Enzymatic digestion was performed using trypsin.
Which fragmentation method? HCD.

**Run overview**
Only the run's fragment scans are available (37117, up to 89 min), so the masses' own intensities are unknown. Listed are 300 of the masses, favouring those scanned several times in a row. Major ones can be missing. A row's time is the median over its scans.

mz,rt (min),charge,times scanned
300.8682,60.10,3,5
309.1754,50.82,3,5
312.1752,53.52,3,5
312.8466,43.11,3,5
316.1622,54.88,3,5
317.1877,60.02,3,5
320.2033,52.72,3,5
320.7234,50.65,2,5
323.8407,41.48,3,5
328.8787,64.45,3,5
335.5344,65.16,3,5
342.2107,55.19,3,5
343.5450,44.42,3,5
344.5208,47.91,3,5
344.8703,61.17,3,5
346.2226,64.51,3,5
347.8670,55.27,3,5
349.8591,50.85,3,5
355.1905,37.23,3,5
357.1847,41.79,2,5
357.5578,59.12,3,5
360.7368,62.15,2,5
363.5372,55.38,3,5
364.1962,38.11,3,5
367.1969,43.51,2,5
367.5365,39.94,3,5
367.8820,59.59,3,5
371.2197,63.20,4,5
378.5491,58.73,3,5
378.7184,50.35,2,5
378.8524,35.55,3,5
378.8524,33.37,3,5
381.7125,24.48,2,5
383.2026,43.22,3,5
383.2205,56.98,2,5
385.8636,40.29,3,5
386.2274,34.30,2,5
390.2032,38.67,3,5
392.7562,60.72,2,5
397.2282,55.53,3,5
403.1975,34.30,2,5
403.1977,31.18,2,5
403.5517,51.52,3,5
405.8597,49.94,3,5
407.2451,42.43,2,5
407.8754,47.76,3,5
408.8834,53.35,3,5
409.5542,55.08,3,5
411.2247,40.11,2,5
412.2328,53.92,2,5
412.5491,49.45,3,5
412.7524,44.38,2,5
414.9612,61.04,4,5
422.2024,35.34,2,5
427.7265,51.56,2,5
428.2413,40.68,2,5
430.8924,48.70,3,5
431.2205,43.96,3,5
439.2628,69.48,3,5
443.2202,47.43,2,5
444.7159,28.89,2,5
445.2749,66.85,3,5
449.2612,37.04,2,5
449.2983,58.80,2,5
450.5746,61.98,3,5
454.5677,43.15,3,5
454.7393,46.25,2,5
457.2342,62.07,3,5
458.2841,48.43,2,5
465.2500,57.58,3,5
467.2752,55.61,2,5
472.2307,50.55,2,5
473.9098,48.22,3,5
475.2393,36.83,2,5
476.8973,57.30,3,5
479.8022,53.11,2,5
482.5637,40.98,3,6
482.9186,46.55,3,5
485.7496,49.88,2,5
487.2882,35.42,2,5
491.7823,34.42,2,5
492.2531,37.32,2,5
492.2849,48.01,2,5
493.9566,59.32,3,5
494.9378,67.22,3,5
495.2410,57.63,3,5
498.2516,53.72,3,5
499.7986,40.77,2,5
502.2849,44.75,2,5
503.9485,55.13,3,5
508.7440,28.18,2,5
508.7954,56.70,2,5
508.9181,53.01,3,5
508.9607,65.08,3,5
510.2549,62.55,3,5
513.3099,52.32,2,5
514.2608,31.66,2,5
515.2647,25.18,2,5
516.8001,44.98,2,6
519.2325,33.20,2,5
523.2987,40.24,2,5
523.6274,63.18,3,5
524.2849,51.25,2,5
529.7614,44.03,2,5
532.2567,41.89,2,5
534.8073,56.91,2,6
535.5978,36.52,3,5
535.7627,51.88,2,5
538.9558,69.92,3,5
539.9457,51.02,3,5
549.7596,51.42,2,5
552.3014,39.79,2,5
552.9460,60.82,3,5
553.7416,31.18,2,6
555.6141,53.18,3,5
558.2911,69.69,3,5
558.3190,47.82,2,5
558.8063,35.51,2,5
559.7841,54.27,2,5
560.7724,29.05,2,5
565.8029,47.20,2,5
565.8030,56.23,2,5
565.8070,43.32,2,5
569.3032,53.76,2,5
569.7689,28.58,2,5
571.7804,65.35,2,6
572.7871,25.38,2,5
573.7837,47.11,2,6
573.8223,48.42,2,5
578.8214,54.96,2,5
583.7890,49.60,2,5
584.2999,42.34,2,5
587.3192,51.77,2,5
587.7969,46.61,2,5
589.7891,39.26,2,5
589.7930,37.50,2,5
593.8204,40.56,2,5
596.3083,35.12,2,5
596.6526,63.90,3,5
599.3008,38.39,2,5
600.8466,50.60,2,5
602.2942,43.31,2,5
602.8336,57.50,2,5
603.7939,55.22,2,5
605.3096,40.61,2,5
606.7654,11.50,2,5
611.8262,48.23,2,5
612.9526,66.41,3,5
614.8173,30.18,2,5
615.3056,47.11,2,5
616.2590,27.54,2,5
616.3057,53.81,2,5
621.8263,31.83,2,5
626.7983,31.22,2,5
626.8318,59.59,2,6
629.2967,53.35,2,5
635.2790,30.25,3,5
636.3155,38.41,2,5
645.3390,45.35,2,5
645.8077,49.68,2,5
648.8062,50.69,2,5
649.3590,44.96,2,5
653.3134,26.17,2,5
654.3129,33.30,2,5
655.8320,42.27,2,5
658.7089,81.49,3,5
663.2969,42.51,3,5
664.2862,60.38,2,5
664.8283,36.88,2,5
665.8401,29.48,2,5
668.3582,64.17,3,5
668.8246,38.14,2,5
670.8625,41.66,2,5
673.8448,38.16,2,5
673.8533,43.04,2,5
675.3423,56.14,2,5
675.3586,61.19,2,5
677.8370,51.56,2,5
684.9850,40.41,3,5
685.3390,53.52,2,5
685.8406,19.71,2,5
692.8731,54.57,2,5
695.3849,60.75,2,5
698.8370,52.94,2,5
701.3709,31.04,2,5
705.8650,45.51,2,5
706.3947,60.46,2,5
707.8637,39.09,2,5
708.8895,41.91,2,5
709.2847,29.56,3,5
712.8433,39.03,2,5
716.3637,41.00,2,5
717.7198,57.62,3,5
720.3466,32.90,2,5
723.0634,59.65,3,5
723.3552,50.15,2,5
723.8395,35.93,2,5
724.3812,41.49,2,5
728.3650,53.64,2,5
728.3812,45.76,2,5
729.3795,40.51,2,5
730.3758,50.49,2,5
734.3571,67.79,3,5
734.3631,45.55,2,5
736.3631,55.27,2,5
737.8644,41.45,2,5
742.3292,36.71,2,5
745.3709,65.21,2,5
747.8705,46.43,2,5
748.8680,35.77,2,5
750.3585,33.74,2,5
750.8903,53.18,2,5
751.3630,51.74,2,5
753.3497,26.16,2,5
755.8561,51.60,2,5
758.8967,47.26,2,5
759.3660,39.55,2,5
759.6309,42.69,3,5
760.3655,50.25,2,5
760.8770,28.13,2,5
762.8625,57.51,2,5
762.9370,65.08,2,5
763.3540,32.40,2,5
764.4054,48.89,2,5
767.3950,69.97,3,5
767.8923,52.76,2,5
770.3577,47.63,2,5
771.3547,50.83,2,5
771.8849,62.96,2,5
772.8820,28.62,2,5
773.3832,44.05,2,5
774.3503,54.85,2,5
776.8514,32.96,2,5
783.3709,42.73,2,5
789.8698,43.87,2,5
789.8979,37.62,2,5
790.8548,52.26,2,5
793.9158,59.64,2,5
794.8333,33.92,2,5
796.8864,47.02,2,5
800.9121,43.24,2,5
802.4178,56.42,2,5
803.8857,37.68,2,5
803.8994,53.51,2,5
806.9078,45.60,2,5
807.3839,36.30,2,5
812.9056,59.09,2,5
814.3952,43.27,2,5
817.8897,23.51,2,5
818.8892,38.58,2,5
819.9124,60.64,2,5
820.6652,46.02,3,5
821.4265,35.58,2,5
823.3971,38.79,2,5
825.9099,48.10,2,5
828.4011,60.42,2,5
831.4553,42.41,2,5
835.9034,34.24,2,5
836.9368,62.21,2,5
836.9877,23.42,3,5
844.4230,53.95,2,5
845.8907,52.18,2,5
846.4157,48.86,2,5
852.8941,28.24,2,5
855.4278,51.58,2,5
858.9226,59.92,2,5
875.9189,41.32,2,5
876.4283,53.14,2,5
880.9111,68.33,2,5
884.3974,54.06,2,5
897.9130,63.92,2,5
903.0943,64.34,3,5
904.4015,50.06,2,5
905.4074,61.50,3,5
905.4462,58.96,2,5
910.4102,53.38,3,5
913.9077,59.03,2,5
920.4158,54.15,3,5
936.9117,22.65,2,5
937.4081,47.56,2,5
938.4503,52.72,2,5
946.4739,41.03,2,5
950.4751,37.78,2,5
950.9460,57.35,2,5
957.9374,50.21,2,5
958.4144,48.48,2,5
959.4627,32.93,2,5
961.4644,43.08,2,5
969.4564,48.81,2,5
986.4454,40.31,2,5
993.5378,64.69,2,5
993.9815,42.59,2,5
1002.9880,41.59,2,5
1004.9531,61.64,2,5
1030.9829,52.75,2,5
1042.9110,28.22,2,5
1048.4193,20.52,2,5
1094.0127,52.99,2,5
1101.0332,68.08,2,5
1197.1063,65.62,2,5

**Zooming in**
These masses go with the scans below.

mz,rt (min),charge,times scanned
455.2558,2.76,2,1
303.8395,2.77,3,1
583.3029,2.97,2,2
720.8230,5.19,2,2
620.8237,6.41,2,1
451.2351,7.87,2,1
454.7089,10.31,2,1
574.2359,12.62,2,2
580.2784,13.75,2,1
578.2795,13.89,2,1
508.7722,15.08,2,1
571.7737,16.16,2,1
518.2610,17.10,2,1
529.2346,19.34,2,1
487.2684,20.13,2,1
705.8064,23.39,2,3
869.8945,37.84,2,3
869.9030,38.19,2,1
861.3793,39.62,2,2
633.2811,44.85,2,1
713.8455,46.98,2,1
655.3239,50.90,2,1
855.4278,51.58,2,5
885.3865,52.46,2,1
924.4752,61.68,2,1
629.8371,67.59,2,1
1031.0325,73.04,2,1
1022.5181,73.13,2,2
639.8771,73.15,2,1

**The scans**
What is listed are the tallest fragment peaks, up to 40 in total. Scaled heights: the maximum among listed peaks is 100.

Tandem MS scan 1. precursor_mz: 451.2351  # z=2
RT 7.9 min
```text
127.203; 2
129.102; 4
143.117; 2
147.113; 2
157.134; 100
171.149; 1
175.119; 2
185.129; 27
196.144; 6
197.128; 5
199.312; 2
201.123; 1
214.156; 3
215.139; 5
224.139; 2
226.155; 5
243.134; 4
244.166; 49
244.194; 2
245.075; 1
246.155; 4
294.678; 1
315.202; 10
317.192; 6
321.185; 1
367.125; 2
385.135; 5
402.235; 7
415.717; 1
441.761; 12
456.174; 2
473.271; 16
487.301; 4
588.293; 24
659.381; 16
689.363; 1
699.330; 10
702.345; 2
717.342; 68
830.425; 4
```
Annotated peaks: 147.113 y_1 +K | 244.166 y_2 +P | 315.202 y_3 +A | 402.235 y_4 +S | 473.271 y_5 +A | 588.293 y_6 +D | 717.342 y_7 +E | 830.425 y_8 +L | 415.717 y_8++ | 185.129 b_2 +AL | 129.102 y_1-H2O | 226.155 y_2-H2O | 699.330 y_7-H2O | 157.134 a_2 | 215.139 internal LE-CO | 243.134 internal LE | 245.075 internal ED
Candidate: ALEDASAPK (confident)

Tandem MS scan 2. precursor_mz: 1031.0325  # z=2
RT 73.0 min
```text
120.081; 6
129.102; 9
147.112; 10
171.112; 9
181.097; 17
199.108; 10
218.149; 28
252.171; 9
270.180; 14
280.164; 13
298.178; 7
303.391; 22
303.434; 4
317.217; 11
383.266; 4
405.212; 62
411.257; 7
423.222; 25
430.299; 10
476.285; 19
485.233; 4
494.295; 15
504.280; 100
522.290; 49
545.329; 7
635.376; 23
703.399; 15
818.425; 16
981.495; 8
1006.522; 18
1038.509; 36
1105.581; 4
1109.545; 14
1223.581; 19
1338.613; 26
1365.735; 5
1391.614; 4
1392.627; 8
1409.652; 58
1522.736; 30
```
Annotated peaks: 147.112 y_1 +K | 218.149 y_2 +A | 317.217 y_3 +V | 430.299 y_4 +L | 545.329 y_5 +D | 703.399 y_7 +SA | 818.425 y_8 +D | 981.495 y_9 +Y | 1038.509 y_10 +G | 1109.545 y_11 +A | 1223.581 y_12 +N | 1338.613 y_13 +D | 1409.652 y_14 +A | 1522.736 y_15 +I | 129.102 y_1-H2O | 1392.627 y_14-NH3 | 423.222 b_4-NH3 | 522.290 b_5-NH3 | 635.376 b_6-NH3 | 1006.522 b_10-NH3 | 171.112 internal VA | 181.097 internal PT-H2O | 199.108 internal PT | 280.164 internal PTV-H2O | 298.178 internal PTV | 411.257 internal LPTV
Candidate: QLPTVIADNAGYDSADLVAK (confident)

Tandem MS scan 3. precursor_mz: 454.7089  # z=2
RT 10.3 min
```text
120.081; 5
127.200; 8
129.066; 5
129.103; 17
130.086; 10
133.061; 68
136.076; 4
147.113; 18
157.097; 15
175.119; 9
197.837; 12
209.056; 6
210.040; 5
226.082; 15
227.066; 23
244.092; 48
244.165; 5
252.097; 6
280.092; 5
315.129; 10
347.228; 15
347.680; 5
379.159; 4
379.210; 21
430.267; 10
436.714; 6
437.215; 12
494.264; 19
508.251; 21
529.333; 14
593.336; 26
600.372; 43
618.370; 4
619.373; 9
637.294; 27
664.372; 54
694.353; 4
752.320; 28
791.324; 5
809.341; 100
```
Annotated peaks: 175.119 y_1 +R | 379.210 y_3 +GF | 508.251 y_4 +E | 637.294 y_5 +E | 752.320 y_6 +D | 809.341 y_7 +G | 157.097 b_2 +VG | 791.324 y_7-H2O | 129.103 a_2 | 120.081 F immonium
Candidate: VGDEEGFR (confident)

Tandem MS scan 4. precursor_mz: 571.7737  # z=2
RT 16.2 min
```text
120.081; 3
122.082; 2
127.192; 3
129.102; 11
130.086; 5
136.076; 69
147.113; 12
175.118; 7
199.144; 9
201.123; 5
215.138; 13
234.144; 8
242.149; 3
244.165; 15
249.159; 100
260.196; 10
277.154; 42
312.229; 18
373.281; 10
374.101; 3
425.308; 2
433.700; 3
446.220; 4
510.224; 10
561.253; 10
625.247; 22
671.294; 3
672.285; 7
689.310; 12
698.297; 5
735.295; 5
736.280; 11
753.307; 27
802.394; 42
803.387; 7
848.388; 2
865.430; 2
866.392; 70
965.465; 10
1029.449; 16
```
Annotated peaks: 147.113 y_1 +K | 234.144 y_2 +S | 510.224 y_4 +M(+15.99)E | 625.247 y_5 +D | 753.307 y_6 +Q | 866.392 y_7 +L | 433.700 y_7++ | 1029.449 y_8 +Y | 277.154 b_2 +LY | 129.102 y_1-H2O | 130.086 y_1-NH3 | 561.253 y_5-CH4SO | 689.310 y_6-CH4SO | 735.295 y_6-H2O | 736.280 y_6-NH3 | 802.394 y_7-CH4SO | 848.388 y_7-H2O | 249.159 a_2 | 242.149 internal LQ | 136.076 Y immonium
Candidate: LYLQDM(+15.99)ESK (confident)

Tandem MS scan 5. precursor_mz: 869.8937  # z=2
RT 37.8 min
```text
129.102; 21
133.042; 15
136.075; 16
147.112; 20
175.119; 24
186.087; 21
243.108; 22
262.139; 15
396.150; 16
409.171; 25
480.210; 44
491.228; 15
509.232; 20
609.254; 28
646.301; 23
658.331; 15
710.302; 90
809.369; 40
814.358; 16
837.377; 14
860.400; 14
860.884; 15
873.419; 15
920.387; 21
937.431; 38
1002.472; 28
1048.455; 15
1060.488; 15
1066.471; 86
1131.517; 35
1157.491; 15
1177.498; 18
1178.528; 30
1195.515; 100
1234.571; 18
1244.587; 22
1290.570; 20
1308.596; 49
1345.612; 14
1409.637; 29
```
Annotated peaks: 147.112 y_1 +K | 262.139 y_2 +D | 409.171 y_3 +M(+15.99) | 480.210 y_4 +A | 609.254 y_5 +E | 710.302 y_6 +T | 809.369 y_7 +V | 937.431 y_8 +Q | 1066.471 y_9 +E | 1195.515 y_10 +E | 1308.596 y_11 +L | 1409.637 y_12 +T | 186.087 b_2 +AN | 243.108 b_3 +G | 129.102 y_1-H2O | 646.301 y_6-CH4SO | 1002.472 y_9-CH4SO | 1048.455 y_9-H2O | 1131.517 y_10-CH4SO | 1177.498 y_10-H2O | 860.884 precursor-H2O++
Candidate: ANGSTLEEQVTEAM(+15.99)DK (confident)

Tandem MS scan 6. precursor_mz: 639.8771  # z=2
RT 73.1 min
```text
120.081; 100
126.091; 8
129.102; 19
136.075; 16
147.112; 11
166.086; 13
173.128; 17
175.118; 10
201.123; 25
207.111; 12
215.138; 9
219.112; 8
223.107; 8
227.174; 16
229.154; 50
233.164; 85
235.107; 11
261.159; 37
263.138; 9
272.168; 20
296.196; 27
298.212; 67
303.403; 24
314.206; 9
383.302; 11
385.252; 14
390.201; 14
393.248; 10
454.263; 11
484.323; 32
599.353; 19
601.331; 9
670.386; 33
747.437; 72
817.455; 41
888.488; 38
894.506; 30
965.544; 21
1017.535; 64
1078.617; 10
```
Annotated peaks: 147.112 y_1 +K | 393.248 y_3 +VF | 747.437 y_7 | 894.506 y_8 +F | 965.544 y_9 +A | 1078.617 y_10 +L | 201.123 b_2 +LS | 314.206 b_3 +L | 129.102 y_1-H2O | 296.196 b_3-H2O | 173.128 a_2 | 454.263 internal PASVV | 601.331 internal PASVVF | 120.081 F immonium
Candidate: LSLAFPASVVFK (confident)

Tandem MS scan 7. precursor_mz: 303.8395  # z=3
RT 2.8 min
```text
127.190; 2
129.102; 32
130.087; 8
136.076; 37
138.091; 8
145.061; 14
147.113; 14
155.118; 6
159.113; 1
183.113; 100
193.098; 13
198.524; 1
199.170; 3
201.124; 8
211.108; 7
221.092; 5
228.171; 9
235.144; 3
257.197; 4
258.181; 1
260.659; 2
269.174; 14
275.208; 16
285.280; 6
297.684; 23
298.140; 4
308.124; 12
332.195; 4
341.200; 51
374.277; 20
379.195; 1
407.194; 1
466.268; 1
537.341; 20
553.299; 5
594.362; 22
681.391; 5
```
Annotated peaks: 147.113 y_1 +K | 275.208 y_2 +K | 374.277 y_3 +V | 537.341 y_4 +Y | 269.174 y_4++ | 594.362 y_5 +G | 297.684 y_5++ | 681.391 y_6 +S | 341.200 y_6++ | 129.102 y_1-H2O | 130.087 y_1-NH3 | 257.197 y_2-H2O | 258.181 y_2-NH3 | 260.659 y_4-NH3++ | 332.195 y_6-H2O++ | 211.108 b_2-H2O | 298.140 b_3-H2O | 201.124 a_2 | 145.061 internal SG | 193.098 internal GY-CO | 221.092 internal GY | 228.171 internal VK | 308.124 internal SGY | 407.194 internal VSGY | 136.076 Y immonium
Candidate: EVSGYVKK (confident)

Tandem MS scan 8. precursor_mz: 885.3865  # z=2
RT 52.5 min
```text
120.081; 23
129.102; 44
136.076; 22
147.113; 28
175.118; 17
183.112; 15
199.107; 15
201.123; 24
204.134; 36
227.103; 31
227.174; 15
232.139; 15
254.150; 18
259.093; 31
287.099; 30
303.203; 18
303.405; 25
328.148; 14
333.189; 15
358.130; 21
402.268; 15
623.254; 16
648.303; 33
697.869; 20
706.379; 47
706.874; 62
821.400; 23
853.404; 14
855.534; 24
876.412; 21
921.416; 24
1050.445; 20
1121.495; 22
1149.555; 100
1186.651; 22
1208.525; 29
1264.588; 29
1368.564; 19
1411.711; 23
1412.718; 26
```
Annotated peaks: 147.113 y_1 +K | 333.189 y_2 +W | 648.303 y_5 +GEE | 921.416 y_7 +C(+57.02)L | 1050.445 y_8 +E | 1121.495 y_9 +A | 1208.525 y_10 +S | 1368.564 y_11 +C(+57.02) | 201.123 b_2 +IS | 129.102 y_1-H2O | 183.112 b_2-H2O | 254.150 b_3-H2O
Candidate: ISAEC(+57.02)SAEC(+57.02)LGEEWK selected as M+1 (confident)

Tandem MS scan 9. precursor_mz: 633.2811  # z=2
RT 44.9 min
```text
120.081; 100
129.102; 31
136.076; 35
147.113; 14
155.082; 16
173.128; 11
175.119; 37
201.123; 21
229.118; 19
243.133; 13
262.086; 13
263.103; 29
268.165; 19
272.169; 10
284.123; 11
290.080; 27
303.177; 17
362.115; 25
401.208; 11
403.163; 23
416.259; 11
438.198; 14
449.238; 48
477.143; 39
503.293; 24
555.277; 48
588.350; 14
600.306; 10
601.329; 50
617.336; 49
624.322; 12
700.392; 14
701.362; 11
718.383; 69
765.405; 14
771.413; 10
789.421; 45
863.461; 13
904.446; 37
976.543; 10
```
Annotated peaks: 175.119 y_1 +R | 303.177 y_2 +Q | 416.259 y_3 +L | 503.293 y_4 +S | 617.336 y_5 +N | 718.383 y_6 +T | 789.421 y_7 +A | 904.446 y_8 +D | 362.115 b_3 +C(+39.99)AF | 477.143 b_4 +D | 600.306 y_5-NH3 | 701.362 y_6-NH3 | 771.413 y_7-H2O | 173.128 internal SL-CO | 201.123 internal SL | 263.103 internal FD | 120.081 F immonium
Candidate: C(+39.99)AFDATNSLQR (leaning)

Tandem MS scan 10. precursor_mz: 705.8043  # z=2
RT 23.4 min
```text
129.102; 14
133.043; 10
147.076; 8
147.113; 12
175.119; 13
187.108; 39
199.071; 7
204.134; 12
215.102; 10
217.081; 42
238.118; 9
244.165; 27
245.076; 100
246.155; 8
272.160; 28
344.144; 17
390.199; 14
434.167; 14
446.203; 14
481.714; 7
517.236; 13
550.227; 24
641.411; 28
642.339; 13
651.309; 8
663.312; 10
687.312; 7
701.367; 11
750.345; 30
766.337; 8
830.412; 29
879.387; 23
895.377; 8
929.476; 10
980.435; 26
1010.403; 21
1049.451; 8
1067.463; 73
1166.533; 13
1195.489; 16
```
Annotated peaks: 147.113 y_1 +K | 204.134 y_2 +G | 390.199 y_4 +GE | 550.227 y_5 +C(+57.02) | 663.312 y_6 +I | 750.345 y_7 +S | 879.387 y_8 +E | 980.435 y_9 +T | 1067.463 y_10 +S | 1166.533 y_11 +V | 245.076 b_2 +DE | 344.144 b_3 +V | 129.102 y_1-H2O | 187.108 y_2-NH3 | 481.714 y_9-H2O++ | 1049.451 y_10-H2O | 217.081 a_2 | 133.043 C(cam) immonium
Candidate: DEVSTESIC(+57.02)GEGK (confident)

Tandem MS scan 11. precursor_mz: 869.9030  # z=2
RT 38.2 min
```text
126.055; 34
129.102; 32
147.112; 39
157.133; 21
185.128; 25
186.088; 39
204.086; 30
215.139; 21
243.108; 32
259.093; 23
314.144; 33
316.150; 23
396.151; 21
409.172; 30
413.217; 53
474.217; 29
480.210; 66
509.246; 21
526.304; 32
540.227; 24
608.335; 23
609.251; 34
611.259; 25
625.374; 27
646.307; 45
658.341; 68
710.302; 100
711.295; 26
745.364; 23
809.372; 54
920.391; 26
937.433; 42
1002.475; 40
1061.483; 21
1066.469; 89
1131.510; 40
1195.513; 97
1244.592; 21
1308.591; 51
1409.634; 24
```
Same precursor as scan 5 and at about the same time. Recurring here: that scan's y_5, y_6, y_7, y_8, y_9, y_10, y_11 and y_12.
Annotated peaks: 147.112 y_1 +K | 409.172 y_3 +M(+15.99)D | 480.210 y_4 +A | 609.251 y_5 +E | 710.302 y_6 +T | 809.372 y_7 +V | 937.433 y_8 +Q | 1066.469 y_9 +E | 1195.513 y_10 +E | 1308.591 y_11 +L | 1409.634 y_12 +T | 186.088 b_2 +AN | 243.108 b_3 +G | 129.102 y_1-H2O | 646.307 y_6-CH4SO | 920.391 y_8-NH3 | 1002.475 y_9-CH4SO | 1131.510 y_10-CH4SO | 1244.592 y_11-CH4SO | 215.139 internal TL | 259.093 internal EE
Candidate: ANGSTLEEQVTEAM(+15.99)DK (fairly confident)

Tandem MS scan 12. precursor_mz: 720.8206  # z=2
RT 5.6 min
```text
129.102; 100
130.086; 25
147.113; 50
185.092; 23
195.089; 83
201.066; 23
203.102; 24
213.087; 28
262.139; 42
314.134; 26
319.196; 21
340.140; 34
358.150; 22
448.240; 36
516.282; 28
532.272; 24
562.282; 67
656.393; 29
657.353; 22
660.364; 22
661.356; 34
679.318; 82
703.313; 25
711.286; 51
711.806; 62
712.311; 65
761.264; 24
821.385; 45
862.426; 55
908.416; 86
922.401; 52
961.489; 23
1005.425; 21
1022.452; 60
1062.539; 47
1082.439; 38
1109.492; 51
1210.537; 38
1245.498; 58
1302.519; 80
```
Annotated peaks: 147.113 y_1 +K | 262.139 y_2 +D | 448.240 y_4 +SV | 562.282 y_5 +N | 661.356 y_6 +V | 821.385 y_7 +C(+57.02) | 908.416 y_8 +S | 1022.452 y_9 +N | 1109.492 y_10 +S | 1210.537 y_11 +T | 129.102 y_1-H2O | 130.086 y_1-NH3 | 1005.425 y_9-NH3 | 213.087 b_2-H2O | 314.134 b_3-H2O | 203.102 a_2 | 711.806 precursor-H2O++ | 712.311 precursor-NH3++
Candidate: ETTSNSC(+57.02)VNSVDK (confident)

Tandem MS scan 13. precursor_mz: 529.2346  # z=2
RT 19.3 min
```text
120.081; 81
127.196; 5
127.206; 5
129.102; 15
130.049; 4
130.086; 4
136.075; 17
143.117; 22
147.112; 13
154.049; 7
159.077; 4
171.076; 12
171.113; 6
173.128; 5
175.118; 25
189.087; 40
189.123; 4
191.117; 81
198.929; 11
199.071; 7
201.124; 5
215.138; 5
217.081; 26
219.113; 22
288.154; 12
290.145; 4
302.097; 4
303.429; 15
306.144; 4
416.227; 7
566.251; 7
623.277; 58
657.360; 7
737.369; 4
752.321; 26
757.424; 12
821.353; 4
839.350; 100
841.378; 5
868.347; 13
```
Annotated peaks: 175.118 y_1 +R | 290.145 y_2 +D | 566.251 y_4 +FE | 623.277 y_5 +G | 752.321 y_6 +E | 839.350 y_7 +S | 219.113 b_2 +AF | 306.144 b_3 +S | 191.117 a_2 | 189.087 internal SE-CO | 199.071 internal SE-H2O | 217.081 internal SE | 120.081 F immonium
Candidate: AFSEGFEDR (fairly confident)

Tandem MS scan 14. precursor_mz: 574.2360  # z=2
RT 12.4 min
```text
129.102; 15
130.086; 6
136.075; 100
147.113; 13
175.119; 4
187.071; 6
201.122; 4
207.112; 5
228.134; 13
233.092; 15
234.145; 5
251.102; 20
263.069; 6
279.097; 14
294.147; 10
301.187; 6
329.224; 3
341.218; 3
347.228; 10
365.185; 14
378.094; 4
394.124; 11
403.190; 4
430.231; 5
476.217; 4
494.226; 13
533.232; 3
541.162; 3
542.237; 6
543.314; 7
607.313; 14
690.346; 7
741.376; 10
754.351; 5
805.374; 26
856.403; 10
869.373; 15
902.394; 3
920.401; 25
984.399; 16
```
Annotated peaks: 147.113 y_1 +K | 294.147 y_2 +M(+15.99) | 365.185 y_3 +A | 494.226 y_4 +E | 607.313 y_5 +L | 754.351 y_6 +M(+15.99) | 869.373 y_7 +D | 984.399 y_8 +D | 279.097 b_2 +YD | 394.124 b_3 +D | 541.162 b_4 +M(+15.99) | 129.102 y_1-H2O | 130.086 y_1-NH3 | 301.187 y_3-CH4SO | 430.231 y_4-CH4SO | 476.217 y_4-H2O | 543.314 y_5-CH4SO | 690.346 y_6-CH4SO | 805.374 y_7-CH4SO | 920.401 y_8-CH4SO | 251.102 a_2 | 542.237 precursor-CH4SO++ | 263.069 internal DM(+15.99) | 378.094 internal DDM(+15.99) | 136.075 Y immonium
Candidate: YDDM(+15.99)LEAM(+15.99)K (confident)

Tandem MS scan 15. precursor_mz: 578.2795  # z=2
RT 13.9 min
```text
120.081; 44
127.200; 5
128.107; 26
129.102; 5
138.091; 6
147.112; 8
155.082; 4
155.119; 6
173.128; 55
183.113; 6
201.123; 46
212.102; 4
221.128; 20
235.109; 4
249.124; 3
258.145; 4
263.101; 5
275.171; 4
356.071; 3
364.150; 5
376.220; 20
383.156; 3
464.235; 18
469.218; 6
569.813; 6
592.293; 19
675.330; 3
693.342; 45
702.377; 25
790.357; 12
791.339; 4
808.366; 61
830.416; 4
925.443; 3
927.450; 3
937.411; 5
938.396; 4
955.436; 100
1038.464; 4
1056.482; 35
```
Annotated peaks: 147.112 y_1 +K | 275.171 y_2 +Q | 376.220 y_3 +T | 592.293 y_5 +SE | 693.342 y_6 +T | 808.366 y_7 +D | 955.436 y_8 +F | 1056.482 y_9 +T | 201.123 b_2 +VT | 129.102 y_1-H2O | 258.145 y_2-NH3 | 675.330 y_6-H2O | 790.357 y_7-H2O | 791.339 y_7-NH3 | 469.218 y_8-H2O++ | 1038.464 y_9-H2O | 183.113 b_2-H2O | 173.128 a_2 | 221.128 internal TF-CO | 235.109 internal FD-CO | 249.124 internal TF | 263.101 internal FD | 364.150 internal TFD | 120.081 F immonium
Candidate: VTFDTSETQK (confident)

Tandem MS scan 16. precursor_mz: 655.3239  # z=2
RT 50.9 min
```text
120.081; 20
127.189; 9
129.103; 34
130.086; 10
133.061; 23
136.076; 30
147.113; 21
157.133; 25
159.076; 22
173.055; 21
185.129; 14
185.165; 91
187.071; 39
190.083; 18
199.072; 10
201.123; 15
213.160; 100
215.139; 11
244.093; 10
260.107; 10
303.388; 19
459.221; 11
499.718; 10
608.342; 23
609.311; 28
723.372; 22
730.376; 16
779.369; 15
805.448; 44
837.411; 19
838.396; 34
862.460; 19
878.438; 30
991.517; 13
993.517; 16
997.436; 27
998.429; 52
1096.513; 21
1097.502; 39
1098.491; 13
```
Annotated peaks: 147.113 y_1 +K | 608.342 y_6 | 723.372 y_7 +N(+0.98) | 838.396 y_8 +D | 998.429 y_9 +C(+57.02) | 499.718 y_9++ | 1097.502 y_10 +V | 213.160 b_2 +VL | 129.103 y_1-H2O | 130.086 y_1-NH3 | 185.165 a_2 | 159.076 internal GT | 173.055 internal N(+0.98)G | 260.107 internal VC(+57.02) | 120.081 F immonium
Candidate: VLVC(+57.02)DN(+0.98)GTGFVK (confident)

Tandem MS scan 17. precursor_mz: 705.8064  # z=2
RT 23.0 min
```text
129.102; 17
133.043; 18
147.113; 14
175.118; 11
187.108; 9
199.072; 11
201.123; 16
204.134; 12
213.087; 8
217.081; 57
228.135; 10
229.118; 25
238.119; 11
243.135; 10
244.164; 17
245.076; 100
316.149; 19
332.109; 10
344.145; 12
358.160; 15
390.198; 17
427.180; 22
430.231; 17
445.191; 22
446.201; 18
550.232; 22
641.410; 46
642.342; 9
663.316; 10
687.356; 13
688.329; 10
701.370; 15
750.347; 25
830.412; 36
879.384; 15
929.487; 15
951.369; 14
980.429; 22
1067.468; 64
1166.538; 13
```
Same precursor as scan 10 and at about the same time. Recurring here: scan 10's y_4, y_5, y_6, y_7, y_8, y_9, y_10 and y_11.
Annotated peaks: 147.113 y_1 +K | 204.134 y_2 +G | 390.198 y_4 +GE | 550.232 y_5 +C(+57.02) | 663.316 y_6 +I | 750.347 y_7 +S | 879.384 y_8 +E | 980.429 y_9 +T | 1067.468 y_10 +S | 1166.538 y_11 +V | 245.076 b_2 +DE | 344.145 b_3 +V | 129.102 y_1-H2O | 187.108 y_2-NH3 | 217.081 a_2 | 316.149 a_3 | 201.123 internal SI | 229.118 internal EV | 133.043 C(cam) immonium
Candidate: DEVSTESIC(+57.02)GEGK (confident)

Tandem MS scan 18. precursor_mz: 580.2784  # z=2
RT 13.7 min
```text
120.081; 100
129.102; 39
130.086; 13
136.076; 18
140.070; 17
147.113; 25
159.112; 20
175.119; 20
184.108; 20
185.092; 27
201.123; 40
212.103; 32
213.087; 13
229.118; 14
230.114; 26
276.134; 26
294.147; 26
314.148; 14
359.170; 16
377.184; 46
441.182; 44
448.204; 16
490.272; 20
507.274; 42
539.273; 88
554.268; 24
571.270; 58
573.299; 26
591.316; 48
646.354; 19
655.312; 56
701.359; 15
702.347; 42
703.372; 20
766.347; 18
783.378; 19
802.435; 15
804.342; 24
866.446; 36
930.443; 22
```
Annotated peaks: 147.113 y_1 +K | 294.147 y_2 +M(+15.99) | 441.182 y_3 +M(+15.99) | 554.268 y_4 +I | 655.312 y_5 +T | 783.378 y_6 +Q | 930.443 y_7 +F | 230.114 b_2 +QT | 377.184 b_3 +F | 129.102 y_1-H2O | 130.086 y_1-NH3 | 490.272 y_4-CH4SO | 591.316 y_5-CH4SO | 766.347 y_6-NH3 | 866.446 y_7-CH4SO | 212.103 b_2-H2O | 213.087 b_2-NH3 | 359.170 b_3-H2O | 701.359 b_6-H2O | 702.347 b_6-NH3 | 571.270 precursor-H2O++ | 276.134 internal FQ | 120.081 F immonium
Candidate: QTFQTIM(+15.99)M(+15.99)K (confident)

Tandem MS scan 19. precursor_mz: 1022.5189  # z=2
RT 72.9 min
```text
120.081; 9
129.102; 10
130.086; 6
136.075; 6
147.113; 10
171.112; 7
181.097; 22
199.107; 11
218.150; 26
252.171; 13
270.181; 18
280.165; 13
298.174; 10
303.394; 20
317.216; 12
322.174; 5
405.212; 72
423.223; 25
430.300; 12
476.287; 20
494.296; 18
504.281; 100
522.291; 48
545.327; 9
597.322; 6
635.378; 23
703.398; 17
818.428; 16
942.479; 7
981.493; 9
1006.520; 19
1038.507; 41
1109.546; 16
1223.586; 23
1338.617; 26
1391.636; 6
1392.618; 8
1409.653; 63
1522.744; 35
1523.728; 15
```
Relative to scan 2, this peptide measures about 17.03 Da lighter. The peaks in common include scan 2's y_8, y_9, y_10, y_11, y_12, y_13, y_14 and y_15.
Annotated peaks: 147.113 y_1 +K | 218.150 y_2 +A | 317.216 y_3 +V | 430.300 y_4 +L | 545.327 y_5 +D | 703.398 y_7 +SA | 818.428 y_8 +D | 981.493 y_9 +Y | 1038.507 y_10 +G | 1109.546 y_11 +A | 1223.586 y_12 +N | 1338.617 y_13 +D | 1409.653 y_14 +A | 1522.744 y_15 +I | 322.174 b_3 +(-17.03)-QLP | 423.223 b_4 +T | 522.291 b_5 +V | 635.378 b_6 +I | 1006.520 b_10 | 129.102 y_1-H2O | 130.086 y_1-NH3 | 1391.636 y_14-H2O | 1392.618 y_14-NH3 | 405.212 b_4-H2O | 504.281 b_5-H2O | 494.296 a_5 | 171.112 internal VA | 181.097 internal PT-H2O | 199.107 internal PT | 280.165 internal PTV-H2O | 298.174 internal PTV | 597.322 internal PTVIAD | 136.075 Y immonium
Candidate: (-17.03)-QLPTVIADNAGYDSADLVAK (confident)

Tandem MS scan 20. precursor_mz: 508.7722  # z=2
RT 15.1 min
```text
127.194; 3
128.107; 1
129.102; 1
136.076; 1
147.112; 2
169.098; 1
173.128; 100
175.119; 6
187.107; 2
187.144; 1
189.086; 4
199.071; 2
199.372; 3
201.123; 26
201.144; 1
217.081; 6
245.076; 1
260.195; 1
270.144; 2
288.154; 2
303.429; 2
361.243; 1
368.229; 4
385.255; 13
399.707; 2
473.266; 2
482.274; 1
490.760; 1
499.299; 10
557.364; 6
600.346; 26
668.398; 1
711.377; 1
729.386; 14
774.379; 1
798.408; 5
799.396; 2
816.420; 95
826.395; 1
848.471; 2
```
Annotated peaks: 175.119 y_1 +R | 385.255 y_3 +PI | 499.299 y_4 +N | 600.346 y_5 +T | 729.386 y_6 +E | 816.420 y_7 +S | 201.123 b_2 +SL | 288.154 b_3 +S | 368.229 y_3-NH3 | 482.274 y_4-NH3 | 711.377 y_6-H2O | 798.408 y_7-H2O | 799.396 y_7-NH3 | 399.707 y_7-H2O++ | 270.144 b_3-H2O | 173.128 a_2 | 189.086 internal SE-CO | 199.071 internal SE-H2O | 217.081 internal SE
Candidate: SLSETNPIR (confident)

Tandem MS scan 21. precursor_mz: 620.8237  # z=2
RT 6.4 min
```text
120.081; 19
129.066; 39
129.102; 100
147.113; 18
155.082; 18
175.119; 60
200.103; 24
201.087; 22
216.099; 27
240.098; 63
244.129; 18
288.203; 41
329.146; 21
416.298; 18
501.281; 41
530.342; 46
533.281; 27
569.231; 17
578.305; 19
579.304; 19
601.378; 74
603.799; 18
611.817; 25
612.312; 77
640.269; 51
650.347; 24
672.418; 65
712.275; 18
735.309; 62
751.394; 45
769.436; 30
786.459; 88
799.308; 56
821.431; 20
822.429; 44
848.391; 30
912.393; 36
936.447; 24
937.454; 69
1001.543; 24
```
Annotated peaks: 175.119 y_1 +R | 288.203 y_2 +L | 416.298 y_3 +K | 530.342 y_4 +N | 601.378 y_5 +A | 672.418 y_6 +A | 786.459 y_7 +N | 1001.543 y_9 +SQ | 501.281 y_9++ | 240.098 b_2 +(-17.03)-QQ | 569.231 b_5 +SQN | 640.269 b_6 +A | 769.436 y_7-NH3 | 611.817 precursor-H2O++ | 612.312 precursor-NH3++ | 216.099 internal QS
Candidate: (-17.03)-QQSQNAANKLR (confident)

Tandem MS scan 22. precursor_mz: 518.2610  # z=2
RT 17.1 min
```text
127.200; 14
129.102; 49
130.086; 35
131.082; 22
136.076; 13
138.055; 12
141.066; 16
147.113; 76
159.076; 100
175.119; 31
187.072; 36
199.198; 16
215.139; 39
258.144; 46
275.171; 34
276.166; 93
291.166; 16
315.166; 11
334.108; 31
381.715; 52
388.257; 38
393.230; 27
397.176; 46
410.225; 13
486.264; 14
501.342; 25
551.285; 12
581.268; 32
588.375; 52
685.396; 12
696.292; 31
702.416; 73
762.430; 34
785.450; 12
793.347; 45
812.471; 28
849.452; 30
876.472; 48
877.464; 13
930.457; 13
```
Annotated peaks: 147.113 y_1 +K | 275.171 y_2 +Q | 388.257 y_3 +L | 501.342 y_4 +L | 588.375 y_5 +S | 702.416 y_6 +N | 849.452 y_7 +M(+15.99) | 187.072 b_2 +DA | 334.108 b_3 +M(+15.99) | 129.102 y_1-H2O | 130.086 y_1-NH3 | 258.144 y_2-NH3 | 685.396 y_6-NH3 | 785.450 y_7-CH4SO | 159.076 a_2 | 486.264 precursor-CH4SO++ | 315.166 internal NSL
Candidate: DAM(+15.99)NSLLQK (confident)

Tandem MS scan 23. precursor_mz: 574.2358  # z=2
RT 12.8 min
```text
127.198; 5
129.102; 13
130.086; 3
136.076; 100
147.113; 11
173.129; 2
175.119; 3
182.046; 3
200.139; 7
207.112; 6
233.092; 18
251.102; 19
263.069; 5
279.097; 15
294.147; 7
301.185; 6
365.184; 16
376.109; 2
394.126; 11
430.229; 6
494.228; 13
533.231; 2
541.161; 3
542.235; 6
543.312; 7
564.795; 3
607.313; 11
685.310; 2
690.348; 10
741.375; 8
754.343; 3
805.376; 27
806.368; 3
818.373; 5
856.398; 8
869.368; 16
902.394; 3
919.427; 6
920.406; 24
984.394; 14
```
Same precursor as scan 14 and at about the same time. The peaks in common include scan 14's y_1, y_2, y_3, y_4, y_5, y_6, y_7 and y_8.
Annotated peaks: 147.113 y_1 +K | 294.147 y_2 +M(+15.99) | 365.184 y_3 +A | 494.228 y_4 +E | 607.313 y_5 +L | 754.343 y_6 +M(+15.99) | 869.368 y_7 +D | 984.394 y_8 +D | 279.097 b_2 +YD | 394.126 b_3 +D | 541.161 b_4 +M(+15.99) | 129.102 y_1-H2O | 130.086 y_1-NH3 | 301.185 y_3-CH4SO | 430.229 y_4-CH4SO | 543.312 y_5-CH4SO | 690.348 y_6-CH4SO | 805.376 y_7-CH4SO | 920.406 y_8-CH4SO | 376.109 b_3-H2O | 251.102 a_2 | 542.235 precursor-CH4SO++ | 263.069 internal DM(+15.99) | 136.076 Y immonium
Candidate: YDDM(+15.99)LEAM(+15.99)K (confident)

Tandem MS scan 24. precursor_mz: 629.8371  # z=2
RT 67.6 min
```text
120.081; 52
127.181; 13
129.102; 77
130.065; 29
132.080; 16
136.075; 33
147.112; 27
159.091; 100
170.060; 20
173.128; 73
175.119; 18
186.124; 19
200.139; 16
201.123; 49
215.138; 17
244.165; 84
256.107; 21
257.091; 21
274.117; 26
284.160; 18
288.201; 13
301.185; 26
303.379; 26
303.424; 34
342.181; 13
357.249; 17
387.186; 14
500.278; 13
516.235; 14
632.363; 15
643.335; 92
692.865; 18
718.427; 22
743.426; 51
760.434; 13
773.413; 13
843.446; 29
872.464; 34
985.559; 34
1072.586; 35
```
Annotated peaks: 147.112 y_1 +K | 244.165 y_2 +P | 357.249 y_3 +I | 743.426 y_7 | 872.464 y_8 +E | 985.559 y_9 +L | 1072.586 y_10 +S | 274.117 b_2 +WS | 129.102 y_1-H2O | 256.107 b_2-H2O | 387.186 internal SLEG | 159.091 W immonium
Candidate: WSLEGSLEIPK (confident)

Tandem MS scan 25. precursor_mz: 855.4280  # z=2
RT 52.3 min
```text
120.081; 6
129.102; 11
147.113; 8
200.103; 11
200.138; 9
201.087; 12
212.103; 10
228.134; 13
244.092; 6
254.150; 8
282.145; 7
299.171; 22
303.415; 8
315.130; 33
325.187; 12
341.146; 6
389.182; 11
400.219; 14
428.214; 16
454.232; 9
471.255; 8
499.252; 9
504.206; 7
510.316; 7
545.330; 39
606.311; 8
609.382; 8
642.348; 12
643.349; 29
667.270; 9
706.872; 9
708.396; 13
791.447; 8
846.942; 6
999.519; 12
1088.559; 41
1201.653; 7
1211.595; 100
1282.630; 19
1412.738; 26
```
Annotated peaks: 147.113 y_1 +K | 545.330 y_5 | 708.396 y_6 +Y | 999.519 y_8 +YQ | 1211.595 y_10 +PD | 1282.630 y_11 +A | 201.087 b_2 +AE | 315.130 b_3 +N | 428.214 b_4 +L | 499.252 b_5 +A | 129.102 y_1-H2O | 400.219 a_4 | 471.255 a_5 | 200.138 internal NL-CO | 228.134 internal NL | 244.092 internal EN | 299.171 internal NLA | 389.182 internal QYP | 504.206 internal PDYQ | 667.270 internal PDYQY
Candidate: AENLAPDYQYPSITK (confident)

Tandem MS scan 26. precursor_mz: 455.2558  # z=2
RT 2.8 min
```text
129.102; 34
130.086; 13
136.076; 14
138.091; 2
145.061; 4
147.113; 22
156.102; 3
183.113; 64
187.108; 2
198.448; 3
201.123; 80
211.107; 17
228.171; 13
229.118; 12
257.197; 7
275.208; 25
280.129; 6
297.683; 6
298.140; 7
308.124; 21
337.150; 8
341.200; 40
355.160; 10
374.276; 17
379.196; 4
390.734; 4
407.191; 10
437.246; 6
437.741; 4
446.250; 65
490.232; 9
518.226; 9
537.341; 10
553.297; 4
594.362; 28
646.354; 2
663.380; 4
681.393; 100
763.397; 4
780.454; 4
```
Same neutral mass as scan 7, in a different charge state and at about the same time. Shared peaks include that scan's y_1, y_2, y_3, y_4, y_5, y_5++, y_6 and y_6++.
Annotated peaks: 147.113 y_1 +K | 275.208 y_2 +K | 374.276 y_3 +V | 537.341 y_4 +Y | 594.362 y_5 +G | 297.683 y_5++ | 681.393 y_6 +S | 341.200 y_6++ | 780.454 y_7 +V | 390.734 y_7++ | 229.118 b_2 +EV | 763.397 b_7 | 129.102 y_1-H2O | 130.086 y_1-NH3 | 257.197 y_2-H2O | 663.380 y_6-H2O | 211.107 b_2-H2O | 298.140 b_3-H2O | 355.160 b_4-H2O | 518.226 b_5-H2O | 201.123 a_2 | 446.250 precursor-H2O++ | 145.061 internal SG | 187.108 internal VS | 228.171 internal VK | 308.124 internal SGY | 407.191 internal VSGY | 136.076 Y immonium
Candidate: EVSGYVKK (confident)

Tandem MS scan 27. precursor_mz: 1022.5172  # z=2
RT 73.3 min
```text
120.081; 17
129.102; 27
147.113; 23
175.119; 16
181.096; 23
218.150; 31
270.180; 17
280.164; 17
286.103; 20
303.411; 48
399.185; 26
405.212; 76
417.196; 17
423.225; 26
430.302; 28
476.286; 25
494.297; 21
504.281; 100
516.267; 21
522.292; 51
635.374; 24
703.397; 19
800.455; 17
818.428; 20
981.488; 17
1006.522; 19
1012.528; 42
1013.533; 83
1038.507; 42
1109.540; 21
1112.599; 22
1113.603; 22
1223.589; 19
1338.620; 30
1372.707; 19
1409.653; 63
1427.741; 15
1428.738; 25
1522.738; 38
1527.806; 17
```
The same precursor as scan 19 and at about the same time. Recurring here: that scan's y_8, y_9, y_10, y_11, y_12, y_13, y_14 and y_15.
Annotated peaks: 147.113 y_1 +K | 218.150 y_2 +A | 430.302 y_4 +LV | 703.397 y_7 +SAD | 818.428 y_8 +D | 981.488 y_9 +Y | 1038.507 y_10 +G | 1109.540 y_11 +A | 1223.589 y_12 +N | 1338.620 y_13 +D | 1409.653 y_14 +A | 1522.738 y_15 +I | 423.225 b_4 | 522.292 b_5 +V | 635.374 b_6 +I | 1006.522 b_10 | 129.102 y_1-H2O | 405.212 b_4-H2O | 504.281 b_5-H2O | 494.297 a_5
Candidate: (-17.03)-QLPTVIADNAGYDSADLVAK (confident)

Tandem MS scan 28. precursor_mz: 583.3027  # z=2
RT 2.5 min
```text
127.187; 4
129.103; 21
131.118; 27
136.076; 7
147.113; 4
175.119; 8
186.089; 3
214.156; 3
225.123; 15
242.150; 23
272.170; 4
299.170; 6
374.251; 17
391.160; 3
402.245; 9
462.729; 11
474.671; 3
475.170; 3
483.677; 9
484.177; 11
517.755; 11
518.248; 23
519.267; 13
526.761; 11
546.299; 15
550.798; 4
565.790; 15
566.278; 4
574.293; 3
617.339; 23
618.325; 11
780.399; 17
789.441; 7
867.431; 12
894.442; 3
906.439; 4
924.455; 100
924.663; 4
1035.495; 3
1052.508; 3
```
Annotated peaks: 175.119 y_1 +R | 374.251 y_3 +KA | 546.299 y_5 +GD | 617.339 y_6 +A | 780.399 y_7 +Y | 867.431 y_8 +S | 924.455 y_9 +G | 462.729 y_9++ | 1052.508 y_10 +Q | 526.761 y_10++ | 242.150 b_2 +LQ | 299.170 b_3 +G | 906.439 y_9-H2O | 1035.495 y_10-NH3 | 517.755 y_10-H2O++ | 518.248 y_10-NH3++ | 225.123 b_2-NH3 | 214.156 a_2 | 574.293 precursor-H2O++ | 186.089 internal QG | 136.076 Y immonium
Candidate: LQGSYAGDKAR (confident)

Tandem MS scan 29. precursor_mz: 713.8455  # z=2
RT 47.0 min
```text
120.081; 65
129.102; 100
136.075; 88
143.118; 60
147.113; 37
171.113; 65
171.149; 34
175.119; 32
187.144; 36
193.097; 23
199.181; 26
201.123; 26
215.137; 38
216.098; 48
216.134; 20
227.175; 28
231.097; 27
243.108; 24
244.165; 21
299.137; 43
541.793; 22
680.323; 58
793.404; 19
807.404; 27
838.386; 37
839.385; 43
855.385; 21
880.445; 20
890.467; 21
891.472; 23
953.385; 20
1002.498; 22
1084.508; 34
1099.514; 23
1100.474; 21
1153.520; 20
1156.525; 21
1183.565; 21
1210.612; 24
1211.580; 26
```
Annotated peaks: 147.113 y_1 +K | 680.323 y_6 | 793.404 y_7 +L | 1156.525 y_10 +DTM(+15.99) | 171.113 b_2 +AV | 129.102 y_1-H2O | 216.134 y_2-H2O | 143.118 a_2 | 136.075 Y immonium
Candidate: AVVDTM(+15.99)LPDYASK selected as M+1 (leaning)

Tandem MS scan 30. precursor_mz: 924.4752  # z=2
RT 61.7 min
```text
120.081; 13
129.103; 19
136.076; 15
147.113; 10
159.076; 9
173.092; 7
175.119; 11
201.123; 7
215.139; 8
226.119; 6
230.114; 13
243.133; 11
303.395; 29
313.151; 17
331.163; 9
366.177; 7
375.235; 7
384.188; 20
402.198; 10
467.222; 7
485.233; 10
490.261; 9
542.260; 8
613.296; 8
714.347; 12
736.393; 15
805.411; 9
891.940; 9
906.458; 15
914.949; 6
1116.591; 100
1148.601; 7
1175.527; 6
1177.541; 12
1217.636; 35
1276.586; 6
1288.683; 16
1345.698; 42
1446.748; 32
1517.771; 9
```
Annotated peaks: 175.119 y_1 +R | 375.235 y_3 +LS | 490.261 y_4 +D | 805.411 y_7 +SLD | 906.458 y_8 +T | 1116.591 y_10 +PL | 1217.636 y_11 +T | 1288.683 y_12 +A | 1345.698 y_13 +G | 1446.748 y_14 +T | 1517.771 y_15 +A | 159.076 b_2 +SA | 230.114 b_3 +A | 331.163 b_4 +T | 402.198 b_5 +A | 313.151 b_4-H2O | 384.188 b_5-H2O | 485.233 b_6-H2O | 542.260 b_7-H2O | 613.296 b_8-H2O | 714.347 b_9-H2O | 173.092 internal AT | 201.123 internal SL | 215.139 internal LT
Candidate: SAATATGATPLTSLDDLSR (confident)

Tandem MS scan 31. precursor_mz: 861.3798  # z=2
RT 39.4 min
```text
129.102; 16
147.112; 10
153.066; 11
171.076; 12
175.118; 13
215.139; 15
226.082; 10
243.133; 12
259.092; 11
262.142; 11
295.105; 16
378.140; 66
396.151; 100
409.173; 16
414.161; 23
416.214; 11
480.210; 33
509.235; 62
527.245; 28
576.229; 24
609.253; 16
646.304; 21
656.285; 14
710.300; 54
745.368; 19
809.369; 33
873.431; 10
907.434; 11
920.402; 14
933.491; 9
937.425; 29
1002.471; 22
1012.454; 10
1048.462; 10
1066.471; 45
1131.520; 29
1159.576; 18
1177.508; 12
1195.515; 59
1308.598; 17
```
Against scan 5, this peptide measures about 17.03 Da lighter. Shared peaks include that scan's y_4, y_5, y_6, y_7, y_8, y_9, y_10 and y_11. Shifted by that mass: scan 5's b_3 to 226.082.
Annotated peaks: 147.112 y_1 +K | 262.142 y_2 +D | 409.173 y_3 +M(+15.99) | 480.210 y_4 +A | 609.253 y_5 +E | 710.300 y_6 +T | 809.369 y_7 +V | 937.425 y_8 +Q | 1066.471 y_9 +E | 1195.515 y_10 +E | 1308.598 y_11 +L | 226.082 b_3 +AN(-17.03)G | 414.161 b_5 +ST | 527.245 b_6 +L | 656.285 b_7 +E | 1012.454 b_10 +EQV | 129.102 y_1-H2O | 416.214 y_4-CH4SO | 646.304 y_6-CH4SO | 745.368 y_7-CH4SO | 873.431 y_8-CH4SO | 920.402 y_8-NH3 | 1002.471 y_9-CH4SO | 1048.462 y_9-H2O | 1131.520 y_10-CH4SO | 1177.508 y_10-H2O | 295.105 b_4-H2O | 396.151 b_5-H2O | 509.235 b_6-H2O | 215.139 internal TL | 243.133 internal LE | 259.092 internal EE
Candidate: AN(-17.03)GSTLEEQVTEAM(+15.99)DK (leaning)

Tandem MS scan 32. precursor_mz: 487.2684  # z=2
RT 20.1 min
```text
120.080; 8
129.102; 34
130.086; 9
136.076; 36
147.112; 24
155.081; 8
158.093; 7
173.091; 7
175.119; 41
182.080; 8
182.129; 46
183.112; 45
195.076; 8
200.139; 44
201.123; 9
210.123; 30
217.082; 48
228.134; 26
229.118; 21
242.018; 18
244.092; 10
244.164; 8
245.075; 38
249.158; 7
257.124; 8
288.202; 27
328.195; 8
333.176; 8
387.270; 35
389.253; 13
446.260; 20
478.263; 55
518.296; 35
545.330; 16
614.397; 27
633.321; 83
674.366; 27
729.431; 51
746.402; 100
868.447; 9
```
Annotated peaks: 175.119 y_1 +R | 288.202 y_2 +L | 389.253 y_3 +T | 518.296 y_4 +E | 633.321 y_5 +D | 746.402 y_6 +I | 228.134 b_2 +QV | 158.093 y_1-NH3 | 210.123 b_2-H2O | 200.139 a_2 | 478.263 precursor-H2O++ | 201.123 internal ID-CO | 217.082 internal DE-CO | 229.118 internal ID | 245.075 internal DE
Candidate: QVIDETLR (confident)

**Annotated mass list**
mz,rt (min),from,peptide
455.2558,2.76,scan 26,EVSGYVKK
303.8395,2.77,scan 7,EVSGYVKK
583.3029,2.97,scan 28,LQGSYAGDKAR
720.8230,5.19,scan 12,ETTSNSC(+57.02)VNSVDK
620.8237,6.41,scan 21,(-17.03)-QQSQNAANKLR
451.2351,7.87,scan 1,ALEDASAPK
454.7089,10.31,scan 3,VGDEEGFR
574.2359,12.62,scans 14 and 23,YDDM(+15.99)LEAM(+15.99)K
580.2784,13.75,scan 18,QTFQTIM(+15.99)M(+15.99)K
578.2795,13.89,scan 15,VTFDTSETQK
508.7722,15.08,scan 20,SLSETNPIR
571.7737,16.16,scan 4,LYLQDM(+15.99)ESK
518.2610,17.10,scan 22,DAM(+15.99)NSLLQK
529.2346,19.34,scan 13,AFSEGFEDR
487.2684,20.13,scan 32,QVIDETLR
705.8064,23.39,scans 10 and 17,DEVSTESIC(+57.02)GEGK
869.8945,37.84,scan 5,ANGSTLEEQVTEAM(+15.99)DK
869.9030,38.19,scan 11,ANGSTLEEQVTEAM(+15.99)DK
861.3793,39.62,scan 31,AN(-17.03)GSTLEEQVTEAM(+15.99)DK (uncertain)
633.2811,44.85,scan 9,C(+39.99)AFDATNSLQR (uncertain)
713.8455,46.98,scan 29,AVVDTM(+15.99)LPDYASK selected as M+1 (uncertain)
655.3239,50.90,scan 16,VLVC(+57.02)DN(+0.98)GTGFVK
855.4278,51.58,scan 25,AENLAPDYQYPSITK
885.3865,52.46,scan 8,ISAEC(+57.02)SAEC(+57.02)LGEEWK selected as M+1
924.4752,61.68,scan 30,SAATATGATPLTSLDDLSR
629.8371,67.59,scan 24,WSLEGSLEIPK
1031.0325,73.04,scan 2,QLPTVIADNAGYDSADLVAK
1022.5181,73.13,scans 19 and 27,(-17.03)-QLPTVIADNAGYDSADLVAK
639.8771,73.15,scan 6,LSLAFPASVVFK